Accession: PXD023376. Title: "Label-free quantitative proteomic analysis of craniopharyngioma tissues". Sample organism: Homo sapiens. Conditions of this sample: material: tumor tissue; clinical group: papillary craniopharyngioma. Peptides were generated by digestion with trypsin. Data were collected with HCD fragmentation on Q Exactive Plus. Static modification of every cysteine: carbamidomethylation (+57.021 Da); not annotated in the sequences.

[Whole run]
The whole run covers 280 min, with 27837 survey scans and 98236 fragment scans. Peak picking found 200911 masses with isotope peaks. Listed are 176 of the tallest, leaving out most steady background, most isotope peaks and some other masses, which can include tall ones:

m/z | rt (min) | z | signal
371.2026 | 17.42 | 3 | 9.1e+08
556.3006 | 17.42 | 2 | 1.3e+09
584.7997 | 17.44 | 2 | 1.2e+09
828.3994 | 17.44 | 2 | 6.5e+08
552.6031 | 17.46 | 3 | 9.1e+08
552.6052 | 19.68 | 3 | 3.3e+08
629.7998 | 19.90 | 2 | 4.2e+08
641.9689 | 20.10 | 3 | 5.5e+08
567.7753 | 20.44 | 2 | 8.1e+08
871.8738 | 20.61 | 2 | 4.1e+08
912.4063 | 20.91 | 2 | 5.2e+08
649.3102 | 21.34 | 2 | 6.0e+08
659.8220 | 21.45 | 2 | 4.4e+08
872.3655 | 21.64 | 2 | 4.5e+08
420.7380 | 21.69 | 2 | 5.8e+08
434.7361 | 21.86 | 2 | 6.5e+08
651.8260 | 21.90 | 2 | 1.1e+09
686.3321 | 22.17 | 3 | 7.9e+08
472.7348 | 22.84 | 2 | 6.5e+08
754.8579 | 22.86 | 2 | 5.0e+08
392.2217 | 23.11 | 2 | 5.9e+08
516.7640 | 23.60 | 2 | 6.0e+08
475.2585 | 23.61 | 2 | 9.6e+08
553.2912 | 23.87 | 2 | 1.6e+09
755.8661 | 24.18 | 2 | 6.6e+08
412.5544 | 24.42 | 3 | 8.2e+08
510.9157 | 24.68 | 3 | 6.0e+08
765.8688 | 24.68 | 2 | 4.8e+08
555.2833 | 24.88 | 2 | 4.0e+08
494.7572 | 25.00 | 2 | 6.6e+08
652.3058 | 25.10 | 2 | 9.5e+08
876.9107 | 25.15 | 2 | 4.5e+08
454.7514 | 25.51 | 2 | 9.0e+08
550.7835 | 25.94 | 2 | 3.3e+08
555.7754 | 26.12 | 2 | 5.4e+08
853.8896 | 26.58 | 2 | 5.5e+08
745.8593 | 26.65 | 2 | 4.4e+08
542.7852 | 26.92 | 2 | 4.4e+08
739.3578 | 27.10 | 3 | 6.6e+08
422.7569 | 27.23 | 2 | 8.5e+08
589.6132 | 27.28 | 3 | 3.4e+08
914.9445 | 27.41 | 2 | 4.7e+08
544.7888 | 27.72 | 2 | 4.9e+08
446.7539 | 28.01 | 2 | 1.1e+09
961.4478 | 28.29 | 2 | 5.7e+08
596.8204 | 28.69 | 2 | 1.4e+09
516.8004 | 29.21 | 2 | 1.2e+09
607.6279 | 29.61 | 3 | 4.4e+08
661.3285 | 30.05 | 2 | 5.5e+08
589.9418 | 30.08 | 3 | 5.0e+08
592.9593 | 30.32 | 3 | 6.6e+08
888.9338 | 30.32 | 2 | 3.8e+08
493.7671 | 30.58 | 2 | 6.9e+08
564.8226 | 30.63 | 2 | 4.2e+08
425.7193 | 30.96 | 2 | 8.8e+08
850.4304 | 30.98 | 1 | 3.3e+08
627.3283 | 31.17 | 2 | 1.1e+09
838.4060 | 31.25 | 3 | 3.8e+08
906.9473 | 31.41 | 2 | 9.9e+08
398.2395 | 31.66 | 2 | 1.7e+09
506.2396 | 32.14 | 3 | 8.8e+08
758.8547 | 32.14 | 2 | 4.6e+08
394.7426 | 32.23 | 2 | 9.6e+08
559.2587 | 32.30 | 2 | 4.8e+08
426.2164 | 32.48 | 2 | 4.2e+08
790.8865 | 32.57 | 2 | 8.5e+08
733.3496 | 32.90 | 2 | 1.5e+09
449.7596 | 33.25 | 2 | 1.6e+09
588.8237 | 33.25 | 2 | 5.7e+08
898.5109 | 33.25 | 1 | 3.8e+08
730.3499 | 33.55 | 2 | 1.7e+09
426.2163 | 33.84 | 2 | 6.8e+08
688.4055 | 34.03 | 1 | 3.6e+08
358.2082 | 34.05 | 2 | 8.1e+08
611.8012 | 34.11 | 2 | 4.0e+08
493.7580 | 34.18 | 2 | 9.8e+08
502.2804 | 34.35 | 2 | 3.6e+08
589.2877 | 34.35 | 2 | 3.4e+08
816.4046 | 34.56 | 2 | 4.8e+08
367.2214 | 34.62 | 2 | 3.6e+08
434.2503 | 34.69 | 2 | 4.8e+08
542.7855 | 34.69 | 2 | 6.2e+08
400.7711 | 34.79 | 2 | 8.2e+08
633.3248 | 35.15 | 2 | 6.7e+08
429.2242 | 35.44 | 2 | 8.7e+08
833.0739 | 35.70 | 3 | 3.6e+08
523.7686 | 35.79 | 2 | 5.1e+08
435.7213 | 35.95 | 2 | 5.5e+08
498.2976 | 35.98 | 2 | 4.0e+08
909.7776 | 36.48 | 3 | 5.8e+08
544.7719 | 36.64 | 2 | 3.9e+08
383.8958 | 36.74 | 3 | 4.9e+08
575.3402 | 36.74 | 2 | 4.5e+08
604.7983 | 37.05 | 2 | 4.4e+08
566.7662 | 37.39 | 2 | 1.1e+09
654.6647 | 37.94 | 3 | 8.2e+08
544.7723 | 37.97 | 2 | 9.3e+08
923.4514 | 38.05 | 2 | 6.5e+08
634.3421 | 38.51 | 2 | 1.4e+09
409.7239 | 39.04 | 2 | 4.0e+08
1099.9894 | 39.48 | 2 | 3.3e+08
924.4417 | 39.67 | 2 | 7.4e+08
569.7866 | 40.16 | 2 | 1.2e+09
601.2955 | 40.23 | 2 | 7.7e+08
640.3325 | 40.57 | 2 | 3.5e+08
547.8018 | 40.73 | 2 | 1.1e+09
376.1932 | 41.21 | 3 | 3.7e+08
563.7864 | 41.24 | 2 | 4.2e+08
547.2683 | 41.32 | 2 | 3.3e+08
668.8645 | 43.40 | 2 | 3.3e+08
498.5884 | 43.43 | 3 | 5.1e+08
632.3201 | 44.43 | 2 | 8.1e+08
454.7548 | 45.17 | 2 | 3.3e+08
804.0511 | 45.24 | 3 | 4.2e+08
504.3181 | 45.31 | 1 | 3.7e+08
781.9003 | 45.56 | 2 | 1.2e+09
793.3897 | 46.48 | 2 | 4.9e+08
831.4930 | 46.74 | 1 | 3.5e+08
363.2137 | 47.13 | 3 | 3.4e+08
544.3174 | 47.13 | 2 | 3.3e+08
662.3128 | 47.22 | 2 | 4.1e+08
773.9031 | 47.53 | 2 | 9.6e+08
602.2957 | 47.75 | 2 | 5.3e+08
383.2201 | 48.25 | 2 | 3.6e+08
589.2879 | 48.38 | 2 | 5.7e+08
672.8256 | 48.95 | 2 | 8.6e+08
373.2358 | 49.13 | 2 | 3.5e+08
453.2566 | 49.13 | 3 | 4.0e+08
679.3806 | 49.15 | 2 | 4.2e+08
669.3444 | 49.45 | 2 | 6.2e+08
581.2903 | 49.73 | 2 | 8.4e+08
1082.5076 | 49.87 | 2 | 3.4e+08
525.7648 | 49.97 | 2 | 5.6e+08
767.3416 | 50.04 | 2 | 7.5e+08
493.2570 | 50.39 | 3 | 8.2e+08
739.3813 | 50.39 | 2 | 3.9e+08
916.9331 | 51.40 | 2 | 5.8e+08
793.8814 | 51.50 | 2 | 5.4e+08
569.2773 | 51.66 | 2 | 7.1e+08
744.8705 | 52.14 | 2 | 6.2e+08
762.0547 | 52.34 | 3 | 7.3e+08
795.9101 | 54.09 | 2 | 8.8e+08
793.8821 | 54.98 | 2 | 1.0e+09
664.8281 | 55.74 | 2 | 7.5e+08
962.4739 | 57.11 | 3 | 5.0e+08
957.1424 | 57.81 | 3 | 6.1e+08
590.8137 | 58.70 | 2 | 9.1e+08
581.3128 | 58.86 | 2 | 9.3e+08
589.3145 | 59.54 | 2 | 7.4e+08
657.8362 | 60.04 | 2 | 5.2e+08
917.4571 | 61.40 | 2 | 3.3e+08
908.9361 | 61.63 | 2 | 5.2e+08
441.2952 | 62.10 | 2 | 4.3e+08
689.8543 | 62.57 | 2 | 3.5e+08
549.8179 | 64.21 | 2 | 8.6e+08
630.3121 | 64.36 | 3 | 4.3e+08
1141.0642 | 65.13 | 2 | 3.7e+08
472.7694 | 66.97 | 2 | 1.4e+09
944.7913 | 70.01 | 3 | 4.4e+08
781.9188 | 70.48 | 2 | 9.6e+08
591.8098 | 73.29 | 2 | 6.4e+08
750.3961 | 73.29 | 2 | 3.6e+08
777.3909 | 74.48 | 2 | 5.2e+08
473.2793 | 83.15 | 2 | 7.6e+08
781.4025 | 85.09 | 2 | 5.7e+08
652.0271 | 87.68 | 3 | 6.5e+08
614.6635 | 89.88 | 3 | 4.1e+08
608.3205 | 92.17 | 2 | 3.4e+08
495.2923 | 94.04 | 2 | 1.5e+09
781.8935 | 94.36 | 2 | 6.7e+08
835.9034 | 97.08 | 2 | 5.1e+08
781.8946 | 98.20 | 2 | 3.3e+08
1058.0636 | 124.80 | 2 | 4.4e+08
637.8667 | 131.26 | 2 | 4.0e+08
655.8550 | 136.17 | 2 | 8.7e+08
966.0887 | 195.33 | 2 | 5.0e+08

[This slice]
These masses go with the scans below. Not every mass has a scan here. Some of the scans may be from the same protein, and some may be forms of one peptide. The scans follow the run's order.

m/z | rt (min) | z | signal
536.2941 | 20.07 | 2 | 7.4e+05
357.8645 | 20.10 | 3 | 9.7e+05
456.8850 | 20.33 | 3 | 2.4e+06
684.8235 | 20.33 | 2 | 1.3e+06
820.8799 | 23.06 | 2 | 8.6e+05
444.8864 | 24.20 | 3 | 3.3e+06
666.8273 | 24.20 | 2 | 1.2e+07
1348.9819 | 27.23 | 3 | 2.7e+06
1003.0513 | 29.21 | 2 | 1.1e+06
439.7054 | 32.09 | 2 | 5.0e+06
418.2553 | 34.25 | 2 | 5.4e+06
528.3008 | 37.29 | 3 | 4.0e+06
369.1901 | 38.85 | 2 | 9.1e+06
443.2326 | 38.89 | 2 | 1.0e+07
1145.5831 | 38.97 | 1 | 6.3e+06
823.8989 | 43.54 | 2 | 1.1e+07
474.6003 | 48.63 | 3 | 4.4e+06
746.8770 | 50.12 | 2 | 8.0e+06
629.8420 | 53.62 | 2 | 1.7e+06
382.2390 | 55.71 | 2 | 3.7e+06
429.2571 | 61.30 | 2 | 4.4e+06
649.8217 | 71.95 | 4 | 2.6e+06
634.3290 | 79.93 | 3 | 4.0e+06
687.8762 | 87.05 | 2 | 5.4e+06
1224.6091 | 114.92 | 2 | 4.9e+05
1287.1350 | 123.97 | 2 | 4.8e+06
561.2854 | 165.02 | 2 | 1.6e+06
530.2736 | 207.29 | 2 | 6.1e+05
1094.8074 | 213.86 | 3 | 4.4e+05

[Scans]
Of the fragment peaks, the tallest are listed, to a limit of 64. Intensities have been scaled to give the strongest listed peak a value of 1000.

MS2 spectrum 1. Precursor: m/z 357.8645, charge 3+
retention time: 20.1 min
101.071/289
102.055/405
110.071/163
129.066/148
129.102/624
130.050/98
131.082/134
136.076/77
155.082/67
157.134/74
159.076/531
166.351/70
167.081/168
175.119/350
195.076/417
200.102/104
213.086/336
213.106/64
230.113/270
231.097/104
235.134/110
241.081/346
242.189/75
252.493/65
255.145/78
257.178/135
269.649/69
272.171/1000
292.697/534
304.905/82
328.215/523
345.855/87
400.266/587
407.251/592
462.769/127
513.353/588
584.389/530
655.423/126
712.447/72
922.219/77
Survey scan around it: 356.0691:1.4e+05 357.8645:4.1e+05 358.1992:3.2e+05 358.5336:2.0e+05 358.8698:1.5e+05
ID: EETGAALKPR
Match probability: 99%
From: Collagen alpha-1(XVIII) chain (COL18A1, P39060)
Peaks accounted for: int. GA-CO = 101.071, a1 = 102.055, int. GA = 129.066, int. TG-CO = 131.082, int. TG = 159.076, y1 = 175.119, int. GAA = 200.102, int. TGA = 230.113, a2 = 231.097, b2-H2O = 241.081, y2-NH3 = 255.145, y4^2 = 257.178, y2 = 272.171, y5^2 = 292.697, y6^2 = 328.215, y3 = 400.266, y8^2 = 407.251, y9-H2O^2 = 462.769, y4 = 513.353, y5 = 584.389, y6 = 655.423, y7 = 712.447

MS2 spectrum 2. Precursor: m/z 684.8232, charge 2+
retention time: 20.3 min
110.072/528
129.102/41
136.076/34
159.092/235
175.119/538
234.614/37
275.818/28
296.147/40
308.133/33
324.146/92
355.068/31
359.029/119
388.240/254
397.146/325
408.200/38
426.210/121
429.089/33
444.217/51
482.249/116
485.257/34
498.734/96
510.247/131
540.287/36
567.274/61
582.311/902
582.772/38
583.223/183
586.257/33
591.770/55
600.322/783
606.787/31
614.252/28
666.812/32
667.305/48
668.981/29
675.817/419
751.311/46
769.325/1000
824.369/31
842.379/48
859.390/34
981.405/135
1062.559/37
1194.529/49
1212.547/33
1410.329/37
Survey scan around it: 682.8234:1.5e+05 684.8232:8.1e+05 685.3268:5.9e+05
ID: SVWHGSDPN[+0.9840]GRR
Match probability: 98%
From: Collagen alpha-1(XVIII) chain (COL18A1, P39060)
Peaks accounted for: immonium H = 110.072, immonium W = 159.092, y1 = 175.119, int. WH = 324.146, y3 = 388.240, int. HGSD = 397.146, int. PN[+0.9840]GR = 426.210, a4 = 482.249, y4-H2O = 485.257, y9^2 = 498.734, b4 = 510.247, b5 = 567.274, y10-H2O^2 = 582.772, y10^2 = 591.770, y5 = 600.322, precursor-H2O^2 = 675.817, b7-H2O = 751.311, b7 = 769.325, y8-NH3 = 842.379, y8 = 859.390, b9 = 981.405, b11 = 1194.529

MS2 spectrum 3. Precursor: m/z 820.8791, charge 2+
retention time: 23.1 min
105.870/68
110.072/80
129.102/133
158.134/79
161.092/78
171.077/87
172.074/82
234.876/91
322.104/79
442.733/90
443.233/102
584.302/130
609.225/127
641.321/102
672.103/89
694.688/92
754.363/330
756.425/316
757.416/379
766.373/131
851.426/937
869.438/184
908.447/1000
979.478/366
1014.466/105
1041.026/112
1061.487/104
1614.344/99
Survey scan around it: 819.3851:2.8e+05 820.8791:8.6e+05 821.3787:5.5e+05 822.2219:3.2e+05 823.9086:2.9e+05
ID: NGCLDVEKDCSITK isolated at M+2
Match probability: 60%
From: Protein strawberry notch homolog 2 (SBNO2, Q9Y2G9), if the peptide is right
Peaks accounted for: y1-H2O = 129.102, b2 = 172.074, y7 = 851.426

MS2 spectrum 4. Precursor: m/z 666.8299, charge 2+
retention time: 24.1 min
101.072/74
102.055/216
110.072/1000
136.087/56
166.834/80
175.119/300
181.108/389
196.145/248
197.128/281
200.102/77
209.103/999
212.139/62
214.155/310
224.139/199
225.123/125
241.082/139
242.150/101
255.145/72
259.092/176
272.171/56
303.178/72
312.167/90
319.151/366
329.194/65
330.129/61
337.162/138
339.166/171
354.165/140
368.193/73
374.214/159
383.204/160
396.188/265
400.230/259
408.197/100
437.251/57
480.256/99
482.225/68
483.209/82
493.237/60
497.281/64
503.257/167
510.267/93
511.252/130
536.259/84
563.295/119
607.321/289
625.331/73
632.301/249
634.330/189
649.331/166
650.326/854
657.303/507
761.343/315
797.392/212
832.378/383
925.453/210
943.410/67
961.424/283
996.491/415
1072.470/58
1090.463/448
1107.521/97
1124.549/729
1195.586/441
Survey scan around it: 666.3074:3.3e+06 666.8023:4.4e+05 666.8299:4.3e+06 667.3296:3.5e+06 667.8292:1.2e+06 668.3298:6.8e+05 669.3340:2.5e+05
ID: HAQAQYAYPGAR
Match probability: 90%
From: Nidogen-2 (NID2, Q14112)
Peaks accounted for: immonium Q = 101.072, immonium H = 110.072, y1 = 175.119, a2 = 181.108, int. AQ = 200.102, b2 = 209.103, y3 = 303.178, b3-H2O = 319.151, b3 = 337.162, y4-NH3 = 383.204, y4 = 400.230, b4 = 408.197, b5 = 536.259, y5 = 563.295, y6 = 634.330, y7 = 797.392, y8 = 925.453, y9 = 996.491, y10-NH3 = 1107.521, y10 = 1124.549, y11 = 1195.586

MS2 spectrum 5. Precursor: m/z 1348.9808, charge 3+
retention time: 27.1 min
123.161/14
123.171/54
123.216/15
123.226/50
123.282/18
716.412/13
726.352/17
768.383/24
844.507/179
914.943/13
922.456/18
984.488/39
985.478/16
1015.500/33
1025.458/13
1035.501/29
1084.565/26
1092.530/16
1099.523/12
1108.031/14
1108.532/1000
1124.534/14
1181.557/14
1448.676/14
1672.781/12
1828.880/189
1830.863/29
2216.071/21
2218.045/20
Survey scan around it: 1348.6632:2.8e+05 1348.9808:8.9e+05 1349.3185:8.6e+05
ID: ANIPIM[+15.9949]DTGENPEVPFPRDMIDLEANFEKIENELK
Match probability: 30%
Peaks accounted for: b11-CH4SO = 1108.532, b26^2 = 1448.676, b32^2 = 1828.880

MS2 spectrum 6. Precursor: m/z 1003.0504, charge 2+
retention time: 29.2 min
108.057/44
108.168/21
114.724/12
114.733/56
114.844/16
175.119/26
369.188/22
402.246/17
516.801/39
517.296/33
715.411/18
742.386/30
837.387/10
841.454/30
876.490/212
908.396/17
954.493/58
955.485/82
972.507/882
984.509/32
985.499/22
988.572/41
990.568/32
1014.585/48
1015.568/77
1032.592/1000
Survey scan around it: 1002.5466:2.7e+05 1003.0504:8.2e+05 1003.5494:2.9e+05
ID: AGPFLTPSPLHAVAMRSPR
Match probability: 35%
Peaks accounted for: y1 = 175.119

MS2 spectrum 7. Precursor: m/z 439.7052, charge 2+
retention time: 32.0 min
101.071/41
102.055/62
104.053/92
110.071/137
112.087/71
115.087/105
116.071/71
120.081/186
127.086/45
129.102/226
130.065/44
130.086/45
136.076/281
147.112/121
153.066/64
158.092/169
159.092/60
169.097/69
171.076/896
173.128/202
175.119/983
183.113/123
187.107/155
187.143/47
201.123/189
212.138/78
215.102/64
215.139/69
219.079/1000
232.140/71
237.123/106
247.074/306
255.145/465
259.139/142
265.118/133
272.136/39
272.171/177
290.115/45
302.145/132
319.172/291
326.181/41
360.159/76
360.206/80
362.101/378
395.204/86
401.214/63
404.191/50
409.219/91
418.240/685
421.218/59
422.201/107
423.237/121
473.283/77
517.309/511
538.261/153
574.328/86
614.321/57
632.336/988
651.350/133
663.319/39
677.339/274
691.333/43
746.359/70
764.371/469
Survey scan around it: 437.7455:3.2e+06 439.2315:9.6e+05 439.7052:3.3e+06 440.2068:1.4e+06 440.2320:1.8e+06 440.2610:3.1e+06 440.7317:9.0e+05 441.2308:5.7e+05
ID: DMDVVSGR
Match probability: 99%
From: Fibulin-5 (FBLN5, Q9UBX5)
Peaks accounted for: immonium M = 104.053, immonium R-NH3 = 112.087, y1-NH3 = 158.092, int. VS-H2O = 169.097, y1 = 175.119, int. VS = 187.107, int. DV = 215.102, a2 = 219.079, y2 = 232.140, b2 = 247.074, y3-NH3 = 302.145, y3 = 319.172, b3 = 362.101, y4-NH3 = 401.214, y4 = 418.240, y5 = 517.309, y6-H2O = 614.321, y6 = 632.336

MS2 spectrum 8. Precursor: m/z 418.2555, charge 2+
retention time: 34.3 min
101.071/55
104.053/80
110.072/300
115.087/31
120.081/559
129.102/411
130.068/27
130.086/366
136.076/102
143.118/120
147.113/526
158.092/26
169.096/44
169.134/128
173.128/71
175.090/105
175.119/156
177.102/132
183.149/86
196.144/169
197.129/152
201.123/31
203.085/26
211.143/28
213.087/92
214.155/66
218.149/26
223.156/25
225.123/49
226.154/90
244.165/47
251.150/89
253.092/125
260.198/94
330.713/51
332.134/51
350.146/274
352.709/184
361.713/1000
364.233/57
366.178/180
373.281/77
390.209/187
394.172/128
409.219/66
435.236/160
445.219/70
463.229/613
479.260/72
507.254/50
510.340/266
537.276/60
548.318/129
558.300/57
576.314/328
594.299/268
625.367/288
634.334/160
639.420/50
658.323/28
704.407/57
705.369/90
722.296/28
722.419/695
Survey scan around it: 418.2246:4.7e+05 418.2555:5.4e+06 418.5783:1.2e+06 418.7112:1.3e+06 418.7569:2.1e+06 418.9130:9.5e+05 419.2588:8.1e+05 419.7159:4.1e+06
ID: LPDHLIK
Match probability: 99%
From: Lysosomal acid lipase/cholesteryl ester hydrolase (LIPA, P38571)
Peaks accounted for: immonium H = 110.072, y1-H2O = 129.102, y1-NH3 = 130.086, y1 = 147.113, a2 = 183.149, b2 = 211.143, int. PD = 213.087, int. HL-CO = 223.156, int. HL = 251.150, int. DH = 253.092, y2 = 260.198, int. PDH = 350.146, y6-H2O^2 = 352.709, y6^2 = 361.713, int. HLI = 364.233, int. DHL = 366.178, y3 = 373.281, a4 = 435.236, b4-H2O = 445.219, b4 = 463.229, int. DHLI = 479.260, y4 = 510.340, a5 = 548.318, b5-H2O = 558.300, b5 = 576.314, y5 = 625.367, y6-H2O = 704.407, y6 = 722.419

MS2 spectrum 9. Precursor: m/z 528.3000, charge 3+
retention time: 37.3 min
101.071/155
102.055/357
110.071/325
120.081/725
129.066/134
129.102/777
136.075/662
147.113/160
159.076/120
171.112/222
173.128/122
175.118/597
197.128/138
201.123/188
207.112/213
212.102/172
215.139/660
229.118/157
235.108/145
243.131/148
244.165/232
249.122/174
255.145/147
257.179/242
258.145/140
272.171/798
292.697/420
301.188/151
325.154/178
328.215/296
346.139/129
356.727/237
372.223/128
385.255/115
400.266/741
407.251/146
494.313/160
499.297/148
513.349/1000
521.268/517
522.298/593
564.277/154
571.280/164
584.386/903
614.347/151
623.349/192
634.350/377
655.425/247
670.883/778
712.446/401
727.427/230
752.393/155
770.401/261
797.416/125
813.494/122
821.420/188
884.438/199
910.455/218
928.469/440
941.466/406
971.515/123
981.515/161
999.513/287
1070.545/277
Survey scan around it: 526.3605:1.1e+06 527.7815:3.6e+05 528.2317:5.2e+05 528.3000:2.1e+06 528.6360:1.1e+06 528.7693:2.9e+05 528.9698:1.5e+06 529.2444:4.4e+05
Relative to scan 1, this peptide measures about 511.31 Da heavier. Shared peaks include that scan's y4, y4^2, y5, y5^2, y6, y6^2, y7 and y8^2.
ID: ELLREETGAALKPR
Match probability: 99%
From: Collagen alpha-1(XVIII) chain (COL18A1, P39060)
Peaks accounted for: int. GA-CO = 101.071, a1 = 102.055, int. GA = 129.066, int. TG = 159.076, y1 = 175.118, a2 = 215.139, b2 = 243.131, y2-NH3 = 255.145, y4^2 = 257.179, y2 = 272.171, y5^2 = 292.697, y6^2 = 328.215, y7^2 = 356.727, y3 = 400.266, y8^2 = 407.251, b4-H2O = 494.313, y4 = 513.349, precursor-H2O^3 = 522.298, y5 = 584.386, y11^2 = 614.347, b5-H2O = 623.349, y6 = 655.425, y12^2 = 670.883, y7 = 712.446, y13^2 = 727.427, b6-H2O = 752.393, b6 = 770.401, y8 = 813.494, b8-H2O = 910.455, b8 = 928.469, a9 = 971.515, b9 = 999.513, b10 = 1070.545

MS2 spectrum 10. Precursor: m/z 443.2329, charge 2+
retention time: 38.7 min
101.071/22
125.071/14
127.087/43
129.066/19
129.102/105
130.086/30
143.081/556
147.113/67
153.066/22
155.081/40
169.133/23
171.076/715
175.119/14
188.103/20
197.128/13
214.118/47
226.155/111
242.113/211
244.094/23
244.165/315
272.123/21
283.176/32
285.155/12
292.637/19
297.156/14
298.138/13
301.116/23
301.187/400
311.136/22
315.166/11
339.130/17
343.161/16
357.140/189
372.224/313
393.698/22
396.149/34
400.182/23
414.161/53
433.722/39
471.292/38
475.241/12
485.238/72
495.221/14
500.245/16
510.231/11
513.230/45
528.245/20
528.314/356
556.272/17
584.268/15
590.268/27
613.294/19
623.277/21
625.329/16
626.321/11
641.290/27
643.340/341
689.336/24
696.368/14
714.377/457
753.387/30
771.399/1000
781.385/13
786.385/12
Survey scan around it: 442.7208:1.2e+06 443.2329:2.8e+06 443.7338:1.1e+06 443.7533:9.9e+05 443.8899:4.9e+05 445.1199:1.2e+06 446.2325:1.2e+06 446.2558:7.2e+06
ID: unidentified

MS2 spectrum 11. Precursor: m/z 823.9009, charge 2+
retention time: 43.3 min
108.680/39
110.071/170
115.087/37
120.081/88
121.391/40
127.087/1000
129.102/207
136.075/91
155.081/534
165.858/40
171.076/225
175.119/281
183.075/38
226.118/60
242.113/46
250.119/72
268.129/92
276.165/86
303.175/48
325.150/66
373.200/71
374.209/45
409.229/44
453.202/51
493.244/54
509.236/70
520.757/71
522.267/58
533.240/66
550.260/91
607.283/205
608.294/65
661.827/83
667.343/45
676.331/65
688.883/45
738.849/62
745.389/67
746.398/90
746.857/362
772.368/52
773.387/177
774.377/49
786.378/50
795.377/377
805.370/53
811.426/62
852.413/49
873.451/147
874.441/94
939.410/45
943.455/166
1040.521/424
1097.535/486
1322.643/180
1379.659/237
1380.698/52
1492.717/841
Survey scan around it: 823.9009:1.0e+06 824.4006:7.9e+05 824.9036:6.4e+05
ID: GPP[+15.9949]GPQGPP[+15.9949]GPP[+15.9949]GPSFR
Match probability: 40%
Other possibilities: GPP[+15.9949]GPQGPP[+15.9949]GPPGP[+15.9949]SFR (35%)
From: Collagen alpha-1(XVIII) chain (COL18A1, P39060), if the peptide is right
Peaks accounted for (top candidate): immonium F = 120.081, a2 = 127.087, b2 = 155.081, int. P[+15.9949]G = 171.076, y1 = 175.119, int. PQ = 226.118, int. GPS = 242.113, b3-H2O = 250.119, b3 = 268.129, b4 = 325.150, y10^2 = 520.757, a6 = 522.267, b6-NH3 = 533.240, b6 = 550.260, b7 = 607.283, y13^2 = 661.827, y6 = 676.331, y15^2 = 746.857, y7 = 773.387, y16-H2O^2 = 786.378, y16^2 = 795.377, y9 = 943.455, y10 = 1040.521, y11 = 1097.535, y13 = 1322.643, y14 = 1379.659, y15 = 1492.717

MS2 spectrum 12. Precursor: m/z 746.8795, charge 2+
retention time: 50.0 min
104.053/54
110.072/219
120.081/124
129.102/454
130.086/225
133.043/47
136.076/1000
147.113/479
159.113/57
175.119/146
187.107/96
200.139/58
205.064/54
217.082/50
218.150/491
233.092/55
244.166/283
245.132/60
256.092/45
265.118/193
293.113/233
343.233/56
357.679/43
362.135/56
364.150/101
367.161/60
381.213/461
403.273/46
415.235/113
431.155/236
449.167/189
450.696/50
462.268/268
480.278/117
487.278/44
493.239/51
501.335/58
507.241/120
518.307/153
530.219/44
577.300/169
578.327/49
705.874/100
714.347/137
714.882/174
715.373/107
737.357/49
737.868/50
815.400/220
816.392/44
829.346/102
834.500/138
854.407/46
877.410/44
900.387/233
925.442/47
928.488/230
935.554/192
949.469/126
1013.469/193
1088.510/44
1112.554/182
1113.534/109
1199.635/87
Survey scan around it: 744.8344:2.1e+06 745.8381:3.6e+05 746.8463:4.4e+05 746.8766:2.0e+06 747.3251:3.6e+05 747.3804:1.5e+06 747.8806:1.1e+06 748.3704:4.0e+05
ID: M[+15.9949]GDTHTGLALVYAK
Match probability: 99%
From: von Willebrand factor A domain-containing protein 1 (VWA1, Q6PCB0)
Peaks accounted for: immonium M = 104.053, immonium H = 110.072, y1-H2O = 129.102, y1-NH3 = 130.086, immonium Y = 136.076, y1 = 147.113, y2-H2O = 200.139, b2 = 205.064, int. DT = 217.082, y2 = 218.150, b3-CH4SO = 256.092, y3 = 381.213, b9^2 = 450.696, y4 = 480.278, b10^2 = 507.241, y11-H2O^2 = 578.327, precursor-H2O^2 = 737.868, b8 = 829.346, y8 = 834.500, b9 = 900.387, y9 = 935.554, b10-CH4SO = 949.469, b10 = 1013.469, b11 = 1112.554
Further peaks fit a co-eluting peptide: YEASILTHDSSIR, charge 2, m/z 746.38; its peaks: y1 = 175.119, b2 = 293.113, b3 = 364.150, y4 = 462.268, y6 = 714.347, y7 = 815.400, y8 = 928.488, y11 = 1199.635

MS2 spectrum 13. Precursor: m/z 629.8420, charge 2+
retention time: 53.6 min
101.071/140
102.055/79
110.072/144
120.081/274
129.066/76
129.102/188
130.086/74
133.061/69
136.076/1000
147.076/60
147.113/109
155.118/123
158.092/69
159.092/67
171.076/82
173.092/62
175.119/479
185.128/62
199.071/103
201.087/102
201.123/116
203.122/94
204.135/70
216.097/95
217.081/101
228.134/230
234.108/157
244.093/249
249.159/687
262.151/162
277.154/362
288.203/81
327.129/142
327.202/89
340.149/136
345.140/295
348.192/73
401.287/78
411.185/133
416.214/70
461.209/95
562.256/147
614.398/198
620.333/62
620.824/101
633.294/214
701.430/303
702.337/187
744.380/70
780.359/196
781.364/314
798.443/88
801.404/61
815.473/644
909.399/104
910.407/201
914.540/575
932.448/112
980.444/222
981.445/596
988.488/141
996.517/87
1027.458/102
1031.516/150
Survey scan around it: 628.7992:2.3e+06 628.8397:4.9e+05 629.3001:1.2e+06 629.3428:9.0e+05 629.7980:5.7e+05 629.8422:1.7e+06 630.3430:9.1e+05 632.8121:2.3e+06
ID: TN[+0.9840]QVNSGGVLLR
Match probability: 98%
From: Complement C1q subcomponent subunit C (C1QC, P02747)
Peaks accounted for: immonium Q = 101.071, y1-NH3 = 158.092, y1 = 175.119, b2-H2O = 199.071, b2 = 217.081, y2 = 288.203, b3-H2O = 327.129, int. GGVL = 327.202, b3 = 345.140, y3 = 401.287, y6 = 614.398, y7 = 701.430, y8-NH3 = 798.443, y8 = 815.473, y9 = 914.540

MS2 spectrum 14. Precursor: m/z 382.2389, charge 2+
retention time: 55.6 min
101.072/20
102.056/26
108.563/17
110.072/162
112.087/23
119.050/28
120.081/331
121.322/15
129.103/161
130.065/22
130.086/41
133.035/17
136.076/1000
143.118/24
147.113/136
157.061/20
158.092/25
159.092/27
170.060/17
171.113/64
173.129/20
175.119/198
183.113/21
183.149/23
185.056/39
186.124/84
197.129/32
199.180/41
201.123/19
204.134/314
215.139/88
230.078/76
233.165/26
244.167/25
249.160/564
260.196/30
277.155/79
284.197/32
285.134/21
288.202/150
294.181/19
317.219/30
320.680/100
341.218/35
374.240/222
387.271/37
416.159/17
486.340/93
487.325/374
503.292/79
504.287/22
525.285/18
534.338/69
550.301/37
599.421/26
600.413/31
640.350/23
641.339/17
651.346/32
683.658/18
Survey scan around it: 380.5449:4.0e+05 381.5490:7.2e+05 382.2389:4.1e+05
ID: YIIGIGK
Match probability: 99%
From: Integrin alpha-L (ITGAL, P20701)
Peaks accounted for: y1-H2O = 129.103, y1-NH3 = 130.086, immonium Y = 136.076, int. IG-CO = 143.118, y1 = 147.113, int. IG = 171.113, y2-H2O = 186.124, y2 = 204.134, y5^2 = 244.167, a2 = 249.160, b2 = 277.155, int. IIG = 284.197, y3 = 317.219, int. IGIG = 341.218, y4 = 374.240, y5 = 487.325, y6 = 600.413

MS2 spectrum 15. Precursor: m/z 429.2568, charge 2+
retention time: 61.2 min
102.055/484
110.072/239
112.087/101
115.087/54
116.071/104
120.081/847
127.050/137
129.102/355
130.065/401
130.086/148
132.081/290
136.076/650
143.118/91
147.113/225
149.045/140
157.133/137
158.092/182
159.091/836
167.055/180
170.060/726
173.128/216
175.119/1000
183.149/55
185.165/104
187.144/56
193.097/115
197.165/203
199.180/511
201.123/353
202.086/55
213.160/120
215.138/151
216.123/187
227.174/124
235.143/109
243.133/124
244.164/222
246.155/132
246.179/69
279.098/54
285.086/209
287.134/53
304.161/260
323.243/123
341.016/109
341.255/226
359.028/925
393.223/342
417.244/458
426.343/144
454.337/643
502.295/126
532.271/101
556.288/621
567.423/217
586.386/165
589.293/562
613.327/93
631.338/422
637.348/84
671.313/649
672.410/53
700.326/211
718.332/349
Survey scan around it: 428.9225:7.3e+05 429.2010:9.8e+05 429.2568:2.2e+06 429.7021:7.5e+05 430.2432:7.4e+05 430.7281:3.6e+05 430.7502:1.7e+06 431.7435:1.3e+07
ID: ILVDLER
Match probability: 90%
From: Glycogen phosphorylase, muscle form (PYGM, P11217)
Peaks accounted for: immonium E = 102.055, immonium R-NH3 = 112.087, y1-NH3 = 158.092, y1 = 175.119, a2 = 199.180, b2 = 227.174, y2-NH3 = 287.134, y2 = 304.161, y3 = 417.244, y4 = 532.271, y5-H2O = 613.327, y5 = 631.338

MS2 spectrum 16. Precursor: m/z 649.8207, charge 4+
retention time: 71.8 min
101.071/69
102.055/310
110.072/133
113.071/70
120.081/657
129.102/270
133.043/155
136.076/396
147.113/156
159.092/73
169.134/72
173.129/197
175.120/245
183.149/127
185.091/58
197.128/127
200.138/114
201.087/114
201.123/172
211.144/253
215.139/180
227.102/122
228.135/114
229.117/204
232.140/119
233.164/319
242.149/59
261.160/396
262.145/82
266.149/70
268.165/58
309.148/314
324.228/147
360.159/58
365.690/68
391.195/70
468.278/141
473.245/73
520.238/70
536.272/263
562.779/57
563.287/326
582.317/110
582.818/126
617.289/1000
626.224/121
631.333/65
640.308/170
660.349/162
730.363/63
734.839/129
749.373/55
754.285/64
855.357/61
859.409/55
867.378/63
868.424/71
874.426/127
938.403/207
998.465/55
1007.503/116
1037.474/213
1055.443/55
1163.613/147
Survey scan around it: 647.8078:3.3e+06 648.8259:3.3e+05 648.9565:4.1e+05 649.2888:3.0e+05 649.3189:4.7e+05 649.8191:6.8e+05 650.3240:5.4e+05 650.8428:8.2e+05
ID: VEMLKPHSQIPVSCEELPEESR isolated at M+2
Match probability: 99%
From: Integrin alpha-L (ITGAL, P20701)
Peaks accounted for: immonium Q = 101.071, immonium E = 102.055, immonium H = 110.072, immonium C(cam) = 133.043, y1 = 175.120, a2 = 201.123, b2 = 229.117, y5^2 = 309.148, b3 = 360.159, y6^2 = 365.690, y3 = 391.195, b4 = 473.245, y4 = 520.238, b14^3 = 536.272, b10^2 = 582.317, b10^2 M+1 = 582.818, y5 = 617.289, int. PHSQIP = 660.349, y6 = 730.363, y7 = 859.409, b15^2 = 868.424, b10 = 1163.613

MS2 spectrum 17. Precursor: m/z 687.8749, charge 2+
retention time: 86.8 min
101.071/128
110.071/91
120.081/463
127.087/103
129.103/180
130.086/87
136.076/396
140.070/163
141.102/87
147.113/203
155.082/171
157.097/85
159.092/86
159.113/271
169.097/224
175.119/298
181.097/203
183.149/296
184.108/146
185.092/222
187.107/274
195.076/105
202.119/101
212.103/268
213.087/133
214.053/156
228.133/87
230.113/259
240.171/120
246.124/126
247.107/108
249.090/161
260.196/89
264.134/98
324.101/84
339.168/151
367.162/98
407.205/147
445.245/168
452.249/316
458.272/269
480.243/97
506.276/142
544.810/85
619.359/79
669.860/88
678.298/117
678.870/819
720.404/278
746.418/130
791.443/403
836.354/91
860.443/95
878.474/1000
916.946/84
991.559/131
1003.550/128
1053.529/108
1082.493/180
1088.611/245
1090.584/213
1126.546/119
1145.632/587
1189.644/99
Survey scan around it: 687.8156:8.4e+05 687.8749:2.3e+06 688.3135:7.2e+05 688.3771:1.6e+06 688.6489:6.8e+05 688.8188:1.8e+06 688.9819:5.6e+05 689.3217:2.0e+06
ID: QTGPISATLVMTR
Match probability: 99%
From: Fibulin-5 (FBLN5, Q9UBX5)
Peaks accounted for: a1 = 101.071, int. GP-CO = 127.087, int. GP = 155.082, y1 = 175.119, a2 = 202.119, b2-H2O = 212.103, b2-NH3 = 213.087, b2 = 230.113, b4-NH3 = 367.162, y3 = 407.205, int. TLVM = 445.245, b5-NH3 = 480.243, y4 = 506.276, y10^2 = 544.810, y5 = 619.359, precursor-H2O^2 = 678.870, y6 = 720.404, y7 = 791.443, y8 = 878.474, y9 = 991.559, y10 = 1088.611, y11 = 1145.632

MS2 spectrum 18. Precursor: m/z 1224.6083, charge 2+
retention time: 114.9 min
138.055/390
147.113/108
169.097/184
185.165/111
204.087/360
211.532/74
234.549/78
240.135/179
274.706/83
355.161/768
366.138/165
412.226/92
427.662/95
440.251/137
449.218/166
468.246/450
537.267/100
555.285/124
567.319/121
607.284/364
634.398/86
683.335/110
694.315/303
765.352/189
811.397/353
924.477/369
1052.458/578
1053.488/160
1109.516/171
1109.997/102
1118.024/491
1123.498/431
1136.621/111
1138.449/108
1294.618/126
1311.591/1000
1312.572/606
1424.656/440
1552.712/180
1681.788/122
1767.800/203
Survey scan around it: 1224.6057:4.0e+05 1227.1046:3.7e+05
ID: unidentified

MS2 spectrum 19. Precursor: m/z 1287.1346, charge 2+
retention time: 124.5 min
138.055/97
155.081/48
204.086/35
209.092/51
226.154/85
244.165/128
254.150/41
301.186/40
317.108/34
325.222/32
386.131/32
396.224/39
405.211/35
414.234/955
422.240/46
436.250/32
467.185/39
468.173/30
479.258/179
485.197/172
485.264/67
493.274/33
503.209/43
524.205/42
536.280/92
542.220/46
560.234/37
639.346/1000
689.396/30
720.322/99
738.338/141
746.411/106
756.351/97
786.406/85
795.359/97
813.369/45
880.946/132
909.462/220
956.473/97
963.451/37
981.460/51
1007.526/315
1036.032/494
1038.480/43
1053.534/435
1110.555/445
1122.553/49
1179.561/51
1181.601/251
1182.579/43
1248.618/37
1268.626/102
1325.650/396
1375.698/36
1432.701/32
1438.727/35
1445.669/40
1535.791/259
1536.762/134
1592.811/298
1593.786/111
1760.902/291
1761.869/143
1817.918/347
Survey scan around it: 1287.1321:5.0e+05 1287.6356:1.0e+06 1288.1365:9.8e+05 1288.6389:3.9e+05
ID: unknown

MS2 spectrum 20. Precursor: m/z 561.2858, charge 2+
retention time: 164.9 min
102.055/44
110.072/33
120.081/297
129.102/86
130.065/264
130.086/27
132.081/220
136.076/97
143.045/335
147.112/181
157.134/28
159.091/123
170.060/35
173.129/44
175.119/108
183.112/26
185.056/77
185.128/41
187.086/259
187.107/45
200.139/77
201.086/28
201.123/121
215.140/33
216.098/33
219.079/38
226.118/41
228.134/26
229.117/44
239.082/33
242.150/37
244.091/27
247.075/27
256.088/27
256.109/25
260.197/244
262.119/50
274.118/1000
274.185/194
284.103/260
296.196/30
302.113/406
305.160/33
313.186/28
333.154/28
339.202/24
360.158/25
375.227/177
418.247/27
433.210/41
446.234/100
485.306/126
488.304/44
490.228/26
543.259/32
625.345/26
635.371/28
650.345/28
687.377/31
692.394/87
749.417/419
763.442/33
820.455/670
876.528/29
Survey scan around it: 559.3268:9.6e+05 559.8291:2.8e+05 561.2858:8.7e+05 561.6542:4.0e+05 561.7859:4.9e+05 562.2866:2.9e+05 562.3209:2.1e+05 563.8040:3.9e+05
ID: DWAGGFLDLK
Match probability: 99%
From: Integrin alpha-L (ITGAL, P20701)
Peaks accounted for: immonium F = 120.081, y1-H2O = 129.102, y1-NH3 = 130.086, y1 = 147.112, immonium W = 159.091, int. LD-CO = 201.123, int. LD = 229.117, y2 = 260.197, int. GGF = 262.119, a2 = 274.118, b2-H2O = 284.103, b2 = 302.113, int. AGGF = 333.154, y3 = 375.227, int. GFLD = 433.210, y4 = 488.304, y5 = 635.371, y6 = 692.394, y7 = 749.417, y8 = 820.455

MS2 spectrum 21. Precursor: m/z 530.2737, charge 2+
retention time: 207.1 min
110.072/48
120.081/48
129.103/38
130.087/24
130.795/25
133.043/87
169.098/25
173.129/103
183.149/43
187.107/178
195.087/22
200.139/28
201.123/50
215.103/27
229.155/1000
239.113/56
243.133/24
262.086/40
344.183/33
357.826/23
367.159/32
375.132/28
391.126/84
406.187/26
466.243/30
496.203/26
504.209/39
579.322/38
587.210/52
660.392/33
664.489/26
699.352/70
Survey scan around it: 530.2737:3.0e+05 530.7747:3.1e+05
ID: LLDQMETPL
Match probability: 60%
From: Cathepsin G (CTSG, P08311), if the peptide is right
Peaks accounted for: y2 = 229.155, int. DQM = 375.132

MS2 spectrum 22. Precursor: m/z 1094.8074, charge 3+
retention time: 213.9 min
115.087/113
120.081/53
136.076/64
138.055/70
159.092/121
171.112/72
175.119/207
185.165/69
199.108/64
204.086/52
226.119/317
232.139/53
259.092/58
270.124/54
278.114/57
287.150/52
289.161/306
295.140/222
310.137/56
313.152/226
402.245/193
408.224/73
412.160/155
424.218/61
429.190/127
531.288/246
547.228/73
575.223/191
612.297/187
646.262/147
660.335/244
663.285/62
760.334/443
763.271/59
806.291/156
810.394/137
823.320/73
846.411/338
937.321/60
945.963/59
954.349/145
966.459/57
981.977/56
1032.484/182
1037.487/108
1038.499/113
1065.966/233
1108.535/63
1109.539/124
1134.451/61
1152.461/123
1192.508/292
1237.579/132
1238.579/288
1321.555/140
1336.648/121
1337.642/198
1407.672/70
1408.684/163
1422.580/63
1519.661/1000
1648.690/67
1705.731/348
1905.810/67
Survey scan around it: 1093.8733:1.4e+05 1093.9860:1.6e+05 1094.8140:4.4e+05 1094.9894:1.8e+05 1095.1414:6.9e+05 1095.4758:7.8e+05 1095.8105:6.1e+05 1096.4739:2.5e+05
ID: QWNYACMPTPQSLGEPTECWWEEINR
Match probability: 99%
From: Dermatopontin (DPT, Q07507)
Peaks accounted for: immonium Y = 136.076, immonium W = 159.092, int. LG = 171.112, y1 = 175.119, int. PT = 199.108, int. PQ = 226.119, int. EE = 259.092, int. NY = 278.114, a2 = 287.150, y2 = 289.161, int. PQS-H2O = 295.140, int. PQS = 313.152, y3 = 402.245, b3-NH3 = 412.160, int. PTPQ = 424.218, b3 = 429.190, y4 = 531.288, b4-NH3 = 575.223, int. PQSLGE = 612.297, b5-NH3 = 646.262, y5 = 660.335, b5 = 663.285, y11^2 = 760.334, b6-NH3 = 806.291, b6 = 823.320, y6 = 846.411, b7-NH3 = 937.321, b7 = 954.349, y7 = 1032.484, y17^2 = 1065.966, b9-H2O = 1134.451, b9 = 1152.461, y8 = 1192.508, y9 = 1321.555, y11 = 1519.661, y12 = 1648.690, y13 = 1705.731, y15 = 1905.810

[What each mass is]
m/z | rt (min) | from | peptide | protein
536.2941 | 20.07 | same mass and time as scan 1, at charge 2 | EETGAALKPR | COL18A1
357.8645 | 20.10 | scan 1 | EETGAALKPR | COL18A1
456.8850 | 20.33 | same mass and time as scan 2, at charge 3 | SVWHGSDPN[+0.9840]GRR | COL18A1
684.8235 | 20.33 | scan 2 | SVWHGSDPN[+0.9840]GRR | COL18A1
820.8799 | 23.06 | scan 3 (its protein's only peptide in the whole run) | NGCLDVEKDCSITK isolated at M+2 (uncertain) | SBNO2, if the peptide is right (rests on one peptide)
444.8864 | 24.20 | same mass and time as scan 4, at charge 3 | HAQAQYAYPGAR | NID2
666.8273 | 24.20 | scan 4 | HAQAQYAYPGAR | NID2
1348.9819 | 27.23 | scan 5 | ANIPIM[+15.9949]DTGENPEVPFPRDMIDLEANFEKIENELK (only a guess) | -
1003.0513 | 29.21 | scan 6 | AGPFLTPSPLHAVAMRSPR (only a guess) | -
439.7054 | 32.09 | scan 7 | DMDVVSGR | FBLN5
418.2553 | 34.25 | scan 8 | LPDHLIK | LIPA
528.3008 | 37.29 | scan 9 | ELLREETGAALKPR | COL18A1
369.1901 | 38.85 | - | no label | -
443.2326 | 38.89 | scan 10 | no label | -
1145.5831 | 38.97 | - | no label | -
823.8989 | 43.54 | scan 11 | GPP[+15.9949]GPQGPP[+15.9949]GPP[+15.9949]GPSFR (only a guess) | COL18A1, if the peptide is right
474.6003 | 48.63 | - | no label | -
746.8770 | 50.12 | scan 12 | M[+15.9949]GDTHTGLALVYAK | VWA1
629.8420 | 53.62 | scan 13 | TN[+0.9840]QVNSGGVLLR | C1QC
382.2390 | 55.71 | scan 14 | YIIGIGK | ITGAL
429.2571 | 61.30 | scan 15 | ILVDLER | PYGM
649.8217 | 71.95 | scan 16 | VEMLKPHSQIPVSCEELPEESR isolated at M+2 | ITGAL
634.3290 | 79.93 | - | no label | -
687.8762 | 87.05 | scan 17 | QTGPISATLVMTR | FBLN5
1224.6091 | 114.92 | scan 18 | no label | -
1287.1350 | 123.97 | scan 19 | no label | -
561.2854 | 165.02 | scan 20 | DWAGGFLDLK | ITGAL
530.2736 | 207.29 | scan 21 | LLDQMETPL (uncertain) | CTSG, if the peptide is right
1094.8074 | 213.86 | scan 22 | QWNYACMPTPQSLGEPTECWWEEINR | DPT

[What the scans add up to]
- Scans 1, 2 and 9: 3 peptides of Collagen alpha-1(XVIII) chain (COL18A1, P39060). These scans cover residues 675-688 and 1689-1700 of its 1754 residues. Scan 11 may belong here too.
- Scans 7 and 17: 2 peptides of Fibulin-5 (FBLN5, Q9UBX5). These scans cover residues 352-359 and 396-408 of its 448 residues.
- Scans 14, 16 and 20: 3 peptides of Integrin alpha-L (ITGAL, P20701). These scans cover residues 282-288, 372-381 and 832-853 of its 1170 residues.